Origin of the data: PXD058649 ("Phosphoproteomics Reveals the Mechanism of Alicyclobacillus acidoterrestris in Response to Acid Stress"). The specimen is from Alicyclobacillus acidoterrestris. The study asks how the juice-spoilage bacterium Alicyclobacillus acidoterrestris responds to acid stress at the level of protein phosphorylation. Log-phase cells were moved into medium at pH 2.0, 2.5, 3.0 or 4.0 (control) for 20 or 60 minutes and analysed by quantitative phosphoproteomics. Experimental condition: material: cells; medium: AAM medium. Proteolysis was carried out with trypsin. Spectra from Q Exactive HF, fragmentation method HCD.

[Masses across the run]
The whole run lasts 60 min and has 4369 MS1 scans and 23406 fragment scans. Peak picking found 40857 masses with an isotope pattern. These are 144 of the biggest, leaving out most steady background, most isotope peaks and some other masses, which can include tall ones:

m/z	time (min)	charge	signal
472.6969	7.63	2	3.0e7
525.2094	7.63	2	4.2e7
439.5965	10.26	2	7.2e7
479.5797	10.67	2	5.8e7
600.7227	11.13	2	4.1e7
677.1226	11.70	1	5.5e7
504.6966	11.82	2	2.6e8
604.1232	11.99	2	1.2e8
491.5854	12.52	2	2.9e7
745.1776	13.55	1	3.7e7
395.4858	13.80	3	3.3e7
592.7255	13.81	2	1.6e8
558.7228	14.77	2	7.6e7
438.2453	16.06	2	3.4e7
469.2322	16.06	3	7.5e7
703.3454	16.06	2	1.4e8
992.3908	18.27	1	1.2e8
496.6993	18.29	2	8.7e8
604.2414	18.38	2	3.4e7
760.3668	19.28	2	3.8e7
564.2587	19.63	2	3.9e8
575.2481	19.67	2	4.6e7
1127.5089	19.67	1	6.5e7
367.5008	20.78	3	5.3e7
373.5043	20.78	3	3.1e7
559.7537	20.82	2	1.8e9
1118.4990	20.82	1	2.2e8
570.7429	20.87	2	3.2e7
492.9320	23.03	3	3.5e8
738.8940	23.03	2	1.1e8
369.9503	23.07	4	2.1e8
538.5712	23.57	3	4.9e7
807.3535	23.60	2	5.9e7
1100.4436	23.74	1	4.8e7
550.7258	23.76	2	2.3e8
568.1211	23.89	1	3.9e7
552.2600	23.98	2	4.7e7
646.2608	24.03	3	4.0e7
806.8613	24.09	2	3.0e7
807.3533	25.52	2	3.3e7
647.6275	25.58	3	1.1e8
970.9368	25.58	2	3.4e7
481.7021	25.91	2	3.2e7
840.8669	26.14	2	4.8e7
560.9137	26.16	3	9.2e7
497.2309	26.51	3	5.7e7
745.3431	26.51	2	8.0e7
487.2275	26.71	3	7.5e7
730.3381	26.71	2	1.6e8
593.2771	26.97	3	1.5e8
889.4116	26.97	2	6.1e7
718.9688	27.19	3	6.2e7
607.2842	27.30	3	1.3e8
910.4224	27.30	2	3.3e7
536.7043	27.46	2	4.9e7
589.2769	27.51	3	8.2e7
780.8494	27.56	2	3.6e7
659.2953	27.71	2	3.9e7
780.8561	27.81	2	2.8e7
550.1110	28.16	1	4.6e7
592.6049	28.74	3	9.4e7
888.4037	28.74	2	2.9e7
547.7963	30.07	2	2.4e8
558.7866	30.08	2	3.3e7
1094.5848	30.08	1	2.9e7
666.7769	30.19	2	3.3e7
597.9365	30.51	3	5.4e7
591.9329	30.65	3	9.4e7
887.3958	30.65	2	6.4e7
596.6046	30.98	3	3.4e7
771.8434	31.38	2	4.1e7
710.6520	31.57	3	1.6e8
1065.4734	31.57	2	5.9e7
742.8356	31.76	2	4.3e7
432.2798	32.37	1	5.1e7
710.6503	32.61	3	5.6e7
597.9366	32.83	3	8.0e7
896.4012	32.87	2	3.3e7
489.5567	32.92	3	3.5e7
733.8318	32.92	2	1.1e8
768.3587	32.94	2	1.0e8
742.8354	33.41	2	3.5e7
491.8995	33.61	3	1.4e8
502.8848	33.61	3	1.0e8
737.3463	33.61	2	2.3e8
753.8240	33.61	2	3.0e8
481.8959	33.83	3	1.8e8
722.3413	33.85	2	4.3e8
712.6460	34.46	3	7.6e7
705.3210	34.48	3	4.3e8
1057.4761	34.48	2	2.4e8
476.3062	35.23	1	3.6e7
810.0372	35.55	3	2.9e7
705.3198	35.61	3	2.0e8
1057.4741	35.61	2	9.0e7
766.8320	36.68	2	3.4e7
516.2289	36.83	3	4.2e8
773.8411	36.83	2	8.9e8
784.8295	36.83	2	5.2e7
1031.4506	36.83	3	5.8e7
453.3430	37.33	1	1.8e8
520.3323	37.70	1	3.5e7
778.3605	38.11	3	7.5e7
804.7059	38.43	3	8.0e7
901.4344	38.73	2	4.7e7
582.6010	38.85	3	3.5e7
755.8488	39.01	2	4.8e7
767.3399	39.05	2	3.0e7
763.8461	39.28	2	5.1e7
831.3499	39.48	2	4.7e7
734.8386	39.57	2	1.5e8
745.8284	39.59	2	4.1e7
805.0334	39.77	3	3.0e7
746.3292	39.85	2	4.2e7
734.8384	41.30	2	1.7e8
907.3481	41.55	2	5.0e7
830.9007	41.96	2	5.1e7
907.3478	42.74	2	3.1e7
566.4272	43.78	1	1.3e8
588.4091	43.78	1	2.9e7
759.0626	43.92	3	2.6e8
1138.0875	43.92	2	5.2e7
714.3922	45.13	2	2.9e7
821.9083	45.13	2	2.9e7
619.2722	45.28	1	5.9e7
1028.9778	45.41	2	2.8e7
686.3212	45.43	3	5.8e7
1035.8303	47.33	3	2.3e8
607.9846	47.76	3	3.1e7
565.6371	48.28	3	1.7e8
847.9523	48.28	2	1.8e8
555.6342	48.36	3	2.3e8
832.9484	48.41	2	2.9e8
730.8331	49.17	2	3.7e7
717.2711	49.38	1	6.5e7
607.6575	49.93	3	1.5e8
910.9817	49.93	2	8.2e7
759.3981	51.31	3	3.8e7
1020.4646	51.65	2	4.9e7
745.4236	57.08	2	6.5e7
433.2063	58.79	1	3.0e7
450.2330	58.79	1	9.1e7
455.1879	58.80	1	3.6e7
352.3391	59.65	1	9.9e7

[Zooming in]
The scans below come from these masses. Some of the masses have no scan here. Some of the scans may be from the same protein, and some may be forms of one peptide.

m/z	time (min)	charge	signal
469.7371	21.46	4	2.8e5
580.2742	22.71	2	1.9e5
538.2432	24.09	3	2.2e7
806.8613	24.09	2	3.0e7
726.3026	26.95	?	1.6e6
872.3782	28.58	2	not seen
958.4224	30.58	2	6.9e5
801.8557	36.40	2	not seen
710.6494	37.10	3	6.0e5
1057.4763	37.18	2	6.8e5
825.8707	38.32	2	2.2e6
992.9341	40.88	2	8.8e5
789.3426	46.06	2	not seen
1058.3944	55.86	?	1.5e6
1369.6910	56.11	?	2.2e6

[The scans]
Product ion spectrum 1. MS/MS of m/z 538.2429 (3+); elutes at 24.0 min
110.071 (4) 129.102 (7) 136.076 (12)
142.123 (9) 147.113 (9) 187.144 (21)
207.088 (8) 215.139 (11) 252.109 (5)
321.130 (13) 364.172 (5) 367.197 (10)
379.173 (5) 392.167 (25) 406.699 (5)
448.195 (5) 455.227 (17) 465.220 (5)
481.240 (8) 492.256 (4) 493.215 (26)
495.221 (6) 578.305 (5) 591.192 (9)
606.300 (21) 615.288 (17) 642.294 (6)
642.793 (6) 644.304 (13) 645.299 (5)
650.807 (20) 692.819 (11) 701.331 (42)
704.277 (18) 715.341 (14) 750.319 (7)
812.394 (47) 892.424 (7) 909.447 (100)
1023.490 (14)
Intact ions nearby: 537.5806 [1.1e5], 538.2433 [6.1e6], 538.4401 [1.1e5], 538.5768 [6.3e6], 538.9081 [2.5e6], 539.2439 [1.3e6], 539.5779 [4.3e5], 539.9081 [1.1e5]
Fragment ions:
  147.113 y1+
  367.197 y3+
  481.240 y4+
  644.304 y5+
  715.341 y6+
  812.394 y7+
  406.699 y7++
  909.447 y8+
  455.227 y8++
  1023.490 y9+
  750.319 y13++
  215.139 b2+
  704.277 b6+
  129.102 y1-H2O+
  892.424 y8-NH3+
  615.288 y11-H3PO4++
  650.807 y12-H3PO4++
  701.331 y13-H3PO4++
  492.256 b5-H3PO4+
  606.300 b6-H3PO4+
  392.167 b7-H2O++
  187.144 a2+
  252.109 int(HN)
  110.071 H immonium
  136.076 Y immonium
Match: ITAS[+79.9663]HNPPAYNGYK
Match probability: 0.99
Protein: phosphoglucomutase (alpha-D-glucose-1,6-bisphosphate-dependent) (K1I37_19615, T0BS99)

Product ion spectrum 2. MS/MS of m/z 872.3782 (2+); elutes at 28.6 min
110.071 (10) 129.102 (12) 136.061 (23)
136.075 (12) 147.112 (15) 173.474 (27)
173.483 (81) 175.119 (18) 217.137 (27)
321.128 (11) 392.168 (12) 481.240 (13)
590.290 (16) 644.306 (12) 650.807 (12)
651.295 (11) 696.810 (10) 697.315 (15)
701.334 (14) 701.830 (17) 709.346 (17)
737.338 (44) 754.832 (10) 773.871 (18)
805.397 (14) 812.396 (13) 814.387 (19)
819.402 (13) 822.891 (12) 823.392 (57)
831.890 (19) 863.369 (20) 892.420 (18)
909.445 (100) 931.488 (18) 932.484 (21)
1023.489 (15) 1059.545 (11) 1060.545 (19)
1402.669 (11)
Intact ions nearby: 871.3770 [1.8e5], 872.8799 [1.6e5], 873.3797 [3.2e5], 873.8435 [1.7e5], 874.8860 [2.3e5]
Relative to scan 1, the neutral mass is about 131.03 Da heavier. Shared peaks include that scan's y1+, y4+, y5+, y7+, y8+ and y9+.
Fragment ions:
  147.112 y1+
  481.240 y4+
  644.306 y5+
  812.396 y7+
  909.445 y8+
  1023.489 y9+
  129.102 y1-H2O+
  892.420 y8-NH3+
  650.807 y12-H3PO4++
  701.334 y13-H3PO4++
  737.338 b7-H3PO4+
  217.137 a2+
  823.392 precursor-H3PO4++
  863.369 precursor-H2O++
  110.071 H immonium
  136.075 Y immonium
  701.830 y13-H3PO4++ 13C
Match: MITAS[+79.9663]HNPPAYNGYK
Match probability: 0.95
Protein: phosphoglucomutase (alpha-D-glucose-1,6-bisphosphate-dependent) (K1I37_19615, T0BS99)

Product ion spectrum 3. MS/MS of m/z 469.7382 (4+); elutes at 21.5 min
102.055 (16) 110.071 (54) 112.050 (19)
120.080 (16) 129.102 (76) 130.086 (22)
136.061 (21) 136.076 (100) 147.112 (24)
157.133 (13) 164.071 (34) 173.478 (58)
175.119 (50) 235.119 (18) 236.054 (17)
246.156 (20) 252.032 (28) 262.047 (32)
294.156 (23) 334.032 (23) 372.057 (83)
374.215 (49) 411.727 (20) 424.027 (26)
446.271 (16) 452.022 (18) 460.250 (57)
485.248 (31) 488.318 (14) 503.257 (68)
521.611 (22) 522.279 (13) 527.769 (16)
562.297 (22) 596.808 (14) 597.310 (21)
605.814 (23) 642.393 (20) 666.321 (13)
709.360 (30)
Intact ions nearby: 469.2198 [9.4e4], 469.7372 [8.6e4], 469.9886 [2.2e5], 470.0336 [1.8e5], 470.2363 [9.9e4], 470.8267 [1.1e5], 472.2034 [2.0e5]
Fragment ions:
  175.119 y1+
  246.156 y2+
  374.215 y3+
  503.257 y4+
  666.321 y5+
  294.156 b3+
  562.297 b11++
  605.814 b12++
  485.248 y4-H2O+
  596.808 b12-H2O++
  129.102 a2+
  102.055 E immonium
  110.071 H immonium
  136.076 Y immonium
Match: GVHTLGTRATESYEQAR
Match probability: 0.99
Protein: Cysteine desulfurase (K1I37_07705, T0D4H6)

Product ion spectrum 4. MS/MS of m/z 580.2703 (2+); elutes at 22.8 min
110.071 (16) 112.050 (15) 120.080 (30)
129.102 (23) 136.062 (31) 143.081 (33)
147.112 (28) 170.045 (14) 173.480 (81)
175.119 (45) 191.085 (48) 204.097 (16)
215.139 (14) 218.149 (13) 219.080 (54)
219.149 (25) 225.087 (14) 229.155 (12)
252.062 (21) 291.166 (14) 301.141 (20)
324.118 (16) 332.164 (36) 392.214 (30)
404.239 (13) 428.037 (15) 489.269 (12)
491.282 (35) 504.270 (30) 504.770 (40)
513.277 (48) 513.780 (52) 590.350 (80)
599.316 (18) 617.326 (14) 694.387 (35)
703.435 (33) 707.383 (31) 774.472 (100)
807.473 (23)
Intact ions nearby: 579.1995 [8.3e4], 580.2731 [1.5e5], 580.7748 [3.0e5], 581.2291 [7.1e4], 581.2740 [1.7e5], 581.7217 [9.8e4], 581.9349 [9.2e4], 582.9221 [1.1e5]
Fragment ions:
  147.112 y1+
  291.166 y3+
  392.214 y4+
  491.282 y5+
  590.350 y6+
  703.435 y7+
  774.472 y8+
  219.080 b2+
  129.102 y1-H2O+
  191.085 a2+
Match: MSS[+79.9663]AIVVTSGK
Match probability: 0.70
Alternative assignments: MS[+79.9663]SAIVVTSGK 0.20
Too few site-determining ions to place the modification firmly.
Protein: Septum site-determining protein MinD (minD, T0DHG8)

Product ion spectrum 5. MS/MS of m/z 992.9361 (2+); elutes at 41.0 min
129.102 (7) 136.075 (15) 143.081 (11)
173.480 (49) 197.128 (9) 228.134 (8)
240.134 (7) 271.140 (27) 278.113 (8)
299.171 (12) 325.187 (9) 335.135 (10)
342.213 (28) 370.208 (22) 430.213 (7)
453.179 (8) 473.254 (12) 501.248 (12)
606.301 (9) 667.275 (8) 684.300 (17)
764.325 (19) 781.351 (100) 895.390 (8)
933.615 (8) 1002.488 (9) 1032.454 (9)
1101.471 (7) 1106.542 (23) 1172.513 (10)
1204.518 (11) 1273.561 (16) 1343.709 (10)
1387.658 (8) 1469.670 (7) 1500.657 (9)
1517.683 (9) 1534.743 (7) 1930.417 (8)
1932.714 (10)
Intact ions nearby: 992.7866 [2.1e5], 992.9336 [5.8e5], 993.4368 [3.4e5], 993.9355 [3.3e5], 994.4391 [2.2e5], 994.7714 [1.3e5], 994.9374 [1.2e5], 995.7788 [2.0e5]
Fragment ions:
  684.300 y6+
  781.351 y7+
  895.390 y8+
  1032.454 y9+
  143.081 b2+
  271.140 b4+
  370.208 b5+
  501.248 b6+
  1204.518 b12+
  1469.670 b15+
  335.135 y3-H2O+
  667.275 y6-NH3+
  764.325 y7-NH3+
  1101.471 y10-H3PO4+
  1172.513 y11-H3PO4+
  1273.561 y12-H3PO4+
  1517.683 y14-H3PO4+
  1106.542 b12-H3PO4+
  1534.743 b16-H3PO4+
  342.213 a5+
  473.254 a6+
  228.134 int(AGV)
  278.113 int(YN)
  299.171 int(AAGV)
  136.075 Y immonium
Match: AAAGVMITAS[+79.9663]HNPPAYNGY
Match probability: 0.95
Alternative assignments: AAAGVMIT[+79.9663]ASHNPPAYNGY 0.05
Too few site-determining ions to place the modification firmly.
Protein: phosphoglucomutase (alpha-D-glucose-1,6-bisphosphate-dependent) (K1I37_19615, T0BS99)

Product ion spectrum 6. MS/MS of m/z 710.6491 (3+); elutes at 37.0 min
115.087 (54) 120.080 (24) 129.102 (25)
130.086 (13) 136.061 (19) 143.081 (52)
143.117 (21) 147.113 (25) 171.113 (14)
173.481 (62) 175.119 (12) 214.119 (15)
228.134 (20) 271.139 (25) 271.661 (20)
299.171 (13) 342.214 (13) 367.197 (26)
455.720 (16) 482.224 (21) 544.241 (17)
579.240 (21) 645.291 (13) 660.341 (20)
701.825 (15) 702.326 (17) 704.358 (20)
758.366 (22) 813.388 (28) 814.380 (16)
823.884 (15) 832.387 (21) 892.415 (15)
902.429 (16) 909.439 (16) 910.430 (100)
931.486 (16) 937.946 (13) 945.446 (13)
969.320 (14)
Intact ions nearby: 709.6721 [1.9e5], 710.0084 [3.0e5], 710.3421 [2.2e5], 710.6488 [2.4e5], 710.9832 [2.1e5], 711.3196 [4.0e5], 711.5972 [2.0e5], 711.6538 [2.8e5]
Fragment ions:
  147.113 y1+
  367.197 y3+
  482.224 y4+
  645.291 y5+
  910.430 y8+
  455.720 y8++
  143.081 b2+
  214.119 b3+
  271.139 b4+
  129.102 y1-H2O+
  130.086 y1-NH3+
  701.825 y13-H3PO4++
  758.366 y14-H3PO4++
  945.446 y18-H3PO4++
  115.087 a2+
  228.134 int(AGV)
  299.171 int(AAGV)
  544.241 int(PPAYN[+0.9840])
  702.326 y13-H3PO4++ 13C
Match: AAAGVM[+15.9949]IT[+79.9663]ASHNPPAYN[+0.9840]GYK
Match probability: 0.55
Protein: phosphoglucomutase (alpha-D-glucose-1,6-bisphosphate-dependent) (K1I37_19615, T0BS99), if the peptide is right

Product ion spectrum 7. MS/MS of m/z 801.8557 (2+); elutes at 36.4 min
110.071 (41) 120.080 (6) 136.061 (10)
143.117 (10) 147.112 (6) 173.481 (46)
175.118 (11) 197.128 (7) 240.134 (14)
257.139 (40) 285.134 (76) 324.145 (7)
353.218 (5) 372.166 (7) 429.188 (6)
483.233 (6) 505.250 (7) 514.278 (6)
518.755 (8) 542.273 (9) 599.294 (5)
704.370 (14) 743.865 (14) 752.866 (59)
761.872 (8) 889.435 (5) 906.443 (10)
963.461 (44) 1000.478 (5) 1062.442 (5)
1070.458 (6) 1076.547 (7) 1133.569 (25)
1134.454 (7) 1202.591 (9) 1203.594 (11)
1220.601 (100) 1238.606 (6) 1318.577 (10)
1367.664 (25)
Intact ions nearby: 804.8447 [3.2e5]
Fragment ions:
  175.118 y1+
  1318.577 y14+
  285.134 b2+
  372.166 b3+
  429.188 b4+
  542.273 b5+
  599.294 b6+
  1000.478 b11+
  505.250 y5-H3PO4+
  906.443 y10-H3PO4+
  963.461 y11-H3PO4+
  1076.547 y12-H3PO4+
  1133.569 y13-H3PO4+
  1220.601 y14-H3PO4+
  1367.664 y15-H3PO4+
  257.139 a2+
  514.278 a5+
  752.866 precursor-H3PO4++
  110.071 H immonium
  120.080 F immonium
Match: HFSGIGGSSAVGFGS[+79.9663]R
Match probability: 0.90
Alternative assignments: HFSGIGGSS[+79.9663]AVGFGSR 0.05; HFSGIGGS[+79.9663]SAVGFGSR 0.05
Too few site-determining ions to place the modification firmly.
Protein: Vitamin B12-dependent ribonucleotide reductase (K1I37_13000, T0C962)

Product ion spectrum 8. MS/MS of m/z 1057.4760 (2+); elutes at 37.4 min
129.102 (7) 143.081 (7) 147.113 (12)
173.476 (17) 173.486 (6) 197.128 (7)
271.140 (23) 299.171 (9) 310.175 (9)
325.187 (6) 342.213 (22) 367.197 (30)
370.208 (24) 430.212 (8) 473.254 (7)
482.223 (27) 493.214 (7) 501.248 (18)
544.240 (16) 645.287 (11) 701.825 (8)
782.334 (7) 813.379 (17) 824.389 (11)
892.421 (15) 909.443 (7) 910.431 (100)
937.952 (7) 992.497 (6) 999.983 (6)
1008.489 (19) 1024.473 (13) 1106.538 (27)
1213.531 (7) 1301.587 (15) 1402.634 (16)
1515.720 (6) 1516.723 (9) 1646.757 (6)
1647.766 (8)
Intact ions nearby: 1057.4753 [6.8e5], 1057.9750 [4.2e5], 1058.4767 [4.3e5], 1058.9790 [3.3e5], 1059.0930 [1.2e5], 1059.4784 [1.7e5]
Against scan 5, the neutral mass is about 129.08 Da heavier. Shared peaks include that scan's b2+, b4+, b5+ and b6+. Moved by the same mass: that scan's y6+ to 813.379 (y7+ here), y7+ to 910.431 (y8+ here), y8+ to 1024.473 (y9+ here).
Fragment ions:
  147.113 y1+
  310.175 y2+
  367.197 y3+
  482.223 y4+
  645.287 y5+
  813.379 y7+
  910.431 y8+
  1024.473 y9+
  143.081 b2+
  271.140 b4+
  370.208 b5+
  501.248 b6+
  129.102 y1-H2O+
  1402.634 y13-H3PO4+
  701.825 y13-H3PO4++
  1515.720 y14-H3PO4+
  1646.757 y15-H3PO4+
  992.497 b11-H3PO4+
  1106.538 b12-H3PO4+
  342.213 a5+
  473.254 a6+
  1008.489 precursor-H3PO4++
  299.171 int(AAGV)
  544.240 int(PPAYN[+0.9840])
  1516.723 y14-H3PO4+ 13C
  1647.766 y15-H3PO4+ 13C
Match: AAAGVMIT[+79.9663]ASHNPPAYN[+0.9840]GYK
Match probability: 0.90
Protein: phosphoglucomutase (alpha-D-glucose-1,6-bisphosphate-dependent) (K1I37_19615, T0BS99)

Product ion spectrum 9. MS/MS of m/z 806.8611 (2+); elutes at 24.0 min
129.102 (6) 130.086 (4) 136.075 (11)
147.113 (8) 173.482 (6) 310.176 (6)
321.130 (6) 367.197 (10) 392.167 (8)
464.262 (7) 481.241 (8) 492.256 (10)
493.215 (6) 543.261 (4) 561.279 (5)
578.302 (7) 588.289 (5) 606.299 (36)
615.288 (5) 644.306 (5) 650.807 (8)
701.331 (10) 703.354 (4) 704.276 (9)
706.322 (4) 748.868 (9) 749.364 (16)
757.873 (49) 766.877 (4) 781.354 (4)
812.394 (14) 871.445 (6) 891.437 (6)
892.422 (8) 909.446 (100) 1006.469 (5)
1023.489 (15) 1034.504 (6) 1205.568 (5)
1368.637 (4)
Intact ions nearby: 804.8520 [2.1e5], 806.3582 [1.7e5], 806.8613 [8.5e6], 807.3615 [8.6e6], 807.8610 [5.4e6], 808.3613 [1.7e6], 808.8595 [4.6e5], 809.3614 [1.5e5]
Same neutral mass as scan 1, in a different charge state and at about the same time. Shared peaks include scan 1's b6+, y1+, y3+, y4+, y5+, y7+, y8+ and y9+.
Fragment ions:
  147.113 y1+
  310.176 y2+
  367.197 y3+
  481.241 y4+
  644.306 y5+
  812.394 y7+
  909.446 y8+
  1023.489 y9+
  704.276 b6+
  129.102 y1-H2O+
  130.086 y1-NH3+
  892.422 y8-NH3+
  1006.469 y9-NH3+
  615.288 y11-H3PO4++
  650.807 y12-H3PO4++
  701.331 y13-H3PO4++
  492.256 b5-H3PO4+
  606.299 b6-H3PO4+
  703.354 b7-H3PO4+
  392.167 b7-H2O++
  871.445 b9-H3PO4+
  1034.504 b10-H3PO4+
  1205.568 b12-H3PO4+
  1368.637 b13-H3PO4+
  757.873 precursor-H3PO4++
  136.075 Y immonium
Match: ITAS[+79.9663]HNPPAYNGYK
Match probability: 0.98
Protein: phosphoglucomutase (alpha-D-glucose-1,6-bisphosphate-dependent) (K1I37_19615, T0BS99)

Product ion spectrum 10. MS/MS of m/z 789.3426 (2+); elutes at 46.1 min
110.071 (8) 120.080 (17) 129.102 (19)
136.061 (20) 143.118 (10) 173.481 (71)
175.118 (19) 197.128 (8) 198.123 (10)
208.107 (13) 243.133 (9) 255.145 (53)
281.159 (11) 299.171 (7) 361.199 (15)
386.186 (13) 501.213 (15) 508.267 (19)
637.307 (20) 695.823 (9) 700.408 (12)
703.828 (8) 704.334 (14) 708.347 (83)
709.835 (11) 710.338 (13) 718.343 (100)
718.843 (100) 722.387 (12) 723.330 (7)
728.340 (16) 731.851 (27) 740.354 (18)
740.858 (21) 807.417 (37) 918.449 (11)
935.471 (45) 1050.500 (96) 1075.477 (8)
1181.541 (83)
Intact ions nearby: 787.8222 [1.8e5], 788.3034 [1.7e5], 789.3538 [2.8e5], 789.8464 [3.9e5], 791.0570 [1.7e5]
Fragment ions:
  175.118 y1+
  361.199 y2+
  508.267 y3+
  637.307 y4+
  708.347 y5+
  807.417 y6+
  935.471 y7+
  1050.500 y8+
  1181.541 y9+
  918.449 y7-NH3+
  299.171 b3-H3PO4+
  740.354 precursor-H3PO4++
  120.080 F immonium
  740.858 precursor-H3PO4++ 13C
Match: TS[+79.9663]KMDQVAEFWR
Match probability: 0.60
Alternative assignments: T[+79.9663]SKMDQVAEFWR 0.40
Too few site-determining ions to place the modification firmly.
Protein: VOC family protein (K1I37_13210, T0BYN9)

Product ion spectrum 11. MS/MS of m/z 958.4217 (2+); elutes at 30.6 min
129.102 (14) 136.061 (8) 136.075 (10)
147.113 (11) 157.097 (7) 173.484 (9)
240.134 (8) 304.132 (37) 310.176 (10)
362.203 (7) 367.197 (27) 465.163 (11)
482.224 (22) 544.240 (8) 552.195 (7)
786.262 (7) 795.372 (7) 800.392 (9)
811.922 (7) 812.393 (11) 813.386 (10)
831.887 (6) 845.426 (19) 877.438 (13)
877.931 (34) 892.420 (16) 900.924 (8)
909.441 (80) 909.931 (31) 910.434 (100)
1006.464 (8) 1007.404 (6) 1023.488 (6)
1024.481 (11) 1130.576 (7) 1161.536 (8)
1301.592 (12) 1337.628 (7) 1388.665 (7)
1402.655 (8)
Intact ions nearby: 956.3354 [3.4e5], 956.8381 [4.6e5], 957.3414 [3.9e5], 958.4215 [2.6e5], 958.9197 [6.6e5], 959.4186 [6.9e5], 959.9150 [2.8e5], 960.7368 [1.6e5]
Relative to scan 2, the neutral mass is about 172.09 Da heavier. Shared peaks include that scan's y1+, y7+, y8+ and y9+.
Fragment ions:
  147.113 y1+
  310.176 y2+
  367.197 y3+
  812.393 y7+
  909.441 y8+
  1023.488 y9+
  157.097 b2+
  304.132 b3+
  1007.404 b9+
  892.420 y8-NH3+
  240.134 b3-CH4SO+
  1337.628 b13-H3PO4+
  129.102 a2+
  136.075 Y immonium
Match: GVM[+15.9949]ITAS[+79.9663]HNPPAYNGYK
Match probability: 0.65
Alternative assignments: GVM[+15.9949]IT[+79.9663]ASHNPPAYNGYK 0.35
Too few site-determining ions to place the modification firmly.
Protein: phosphoglucomutase (alpha-D-glucose-1,6-bisphosphate-dependent) (K1I37_19615, T0BS99)

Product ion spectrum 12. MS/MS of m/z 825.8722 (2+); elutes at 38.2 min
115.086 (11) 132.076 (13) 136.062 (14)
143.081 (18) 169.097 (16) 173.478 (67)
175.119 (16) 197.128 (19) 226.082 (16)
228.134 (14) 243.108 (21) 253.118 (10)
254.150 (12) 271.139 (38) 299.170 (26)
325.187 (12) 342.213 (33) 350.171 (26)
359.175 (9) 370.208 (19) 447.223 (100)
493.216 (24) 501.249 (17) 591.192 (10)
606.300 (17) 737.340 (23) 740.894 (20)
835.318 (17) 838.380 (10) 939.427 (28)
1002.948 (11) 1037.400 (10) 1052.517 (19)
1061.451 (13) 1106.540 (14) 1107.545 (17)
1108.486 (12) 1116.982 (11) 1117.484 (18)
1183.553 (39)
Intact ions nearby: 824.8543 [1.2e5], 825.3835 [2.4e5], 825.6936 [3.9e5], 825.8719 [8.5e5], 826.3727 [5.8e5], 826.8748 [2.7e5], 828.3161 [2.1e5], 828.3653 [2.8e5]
Compared with scan 5, this peptide measures about 334.13 Da lighter. Recurring here: scan 5's b2+, b4+, b5+ and b6+. Moved by the same mass: scan 5's y6+ to 350.171 (y3+ here), y7+ to 447.223 (y4+ here).
Fragment ions:
  253.118 y2+
  350.171 y3+
  447.223 y4+
  1037.400 y9+
  143.081 b2+
  271.139 b4+
  370.208 b5+
  501.249 b6+
  838.380 y8-H3PO4+
  939.427 y9-H3PO4+
  1052.517 y10-H3PO4+
  1183.553 y11-H3PO4+
  1106.540 b12-H3PO4+
  115.086 a2+
  342.213 a5+
  169.097 int(PA)
  228.134 int(AGV)
  299.170 int(AAGV)
  359.175 int(AGVM)
  1107.545 b12-H3PO4+ 13C
Match: AAAGVMITAS[+79.9663]HNPPAY
Match probability: 0.80
Alternative assignments: AAAGVMIT[+79.9663]ASHNPPAY 0.15
Too few site-determining ions to place the modification firmly.
Protein: phosphoglucomutase (alpha-D-glucose-1,6-bisphosphate-dependent) (K1I37_19615, T0BS99)

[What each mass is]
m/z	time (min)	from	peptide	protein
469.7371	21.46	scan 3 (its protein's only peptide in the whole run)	GVHTLGTRATESYEQAR	Cysteine desulfurase (T0D4H6) (rests on one peptide)
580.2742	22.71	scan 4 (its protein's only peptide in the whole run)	MSS[+79.9663]AIVVTSGK (site uncertain)	minD (rests on one peptide)
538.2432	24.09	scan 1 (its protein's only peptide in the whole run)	ITAS[+79.9663]HNPPAYNGYK	phosphoglucomutase (alpha-D-glucose-1,6-bisphosphate-dependent) (T0BS99) (rests on one peptide)
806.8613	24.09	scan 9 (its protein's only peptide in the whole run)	ITAS[+79.9663]HNPPAYNGYK	phosphoglucomutase (alpha-D-glucose-1,6-bisphosphate-dependent) (T0BS99) (rests on one peptide)
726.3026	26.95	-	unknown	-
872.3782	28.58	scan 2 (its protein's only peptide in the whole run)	MITAS[+79.9663]HNPPAYNGYK	phosphoglucomutase (alpha-D-glucose-1,6-bisphosphate-dependent) (T0BS99) (rests on one peptide)
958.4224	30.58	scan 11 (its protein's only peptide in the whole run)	GVM[+15.9949]ITAS[+79.9663]HNPPAYNGYK (site uncertain)	phosphoglucomutase (alpha-D-glucose-1,6-bisphosphate-dependent) (T0BS99) (rests on one peptide)
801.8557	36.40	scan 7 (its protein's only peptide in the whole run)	HFSGIGGSSAVGFGS[+79.9663]R (site uncertain)	Vitamin B12-dependent ribonucleotide reductase (T0C962) (rests on one peptide)
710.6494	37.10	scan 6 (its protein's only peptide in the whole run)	AAAGVM[+15.9949]IT[+79.9663]ASHNPPAYN[+0.9840]GYK (uncertain)	phosphoglucomutase (alpha-D-glucose-1,6-bisphosphate-dependent) (T0BS99), if the peptide is right (rests on one peptide)
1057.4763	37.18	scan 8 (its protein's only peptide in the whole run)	AAAGVMIT[+79.9663]ASHNPPAYN[+0.9840]GYK	phosphoglucomutase (alpha-D-glucose-1,6-bisphosphate-dependent) (T0BS99) (rests on one peptide)
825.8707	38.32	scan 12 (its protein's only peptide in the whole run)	AAAGVMITAS[+79.9663]HNPPAY (site uncertain)	phosphoglucomutase (alpha-D-glucose-1,6-bisphosphate-dependent) (T0BS99) (rests on one peptide)
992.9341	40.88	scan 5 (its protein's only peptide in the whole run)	AAAGVMITAS[+79.9663]HNPPAYNGY (site uncertain)	phosphoglucomutase (alpha-D-glucose-1,6-bisphosphate-dependent) (T0BS99) (rests on one peptide)
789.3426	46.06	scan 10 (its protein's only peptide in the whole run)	TS[+79.9663]KMDQVAEFWR (site uncertain)	VOC family protein (T0BYN9) (rests on one peptide)
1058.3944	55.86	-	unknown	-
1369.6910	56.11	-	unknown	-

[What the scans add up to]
- Scans 1, 2, 5, 8, 9, 11 and 12: 6 peptides of phosphoglucomutase (alpha-D-glucose-1,6-bisphosphate-dependent) (K1I37_19615, T0BS99). These scans cover residues 141-160 of its 579 residues. Scan 6 may belong here too.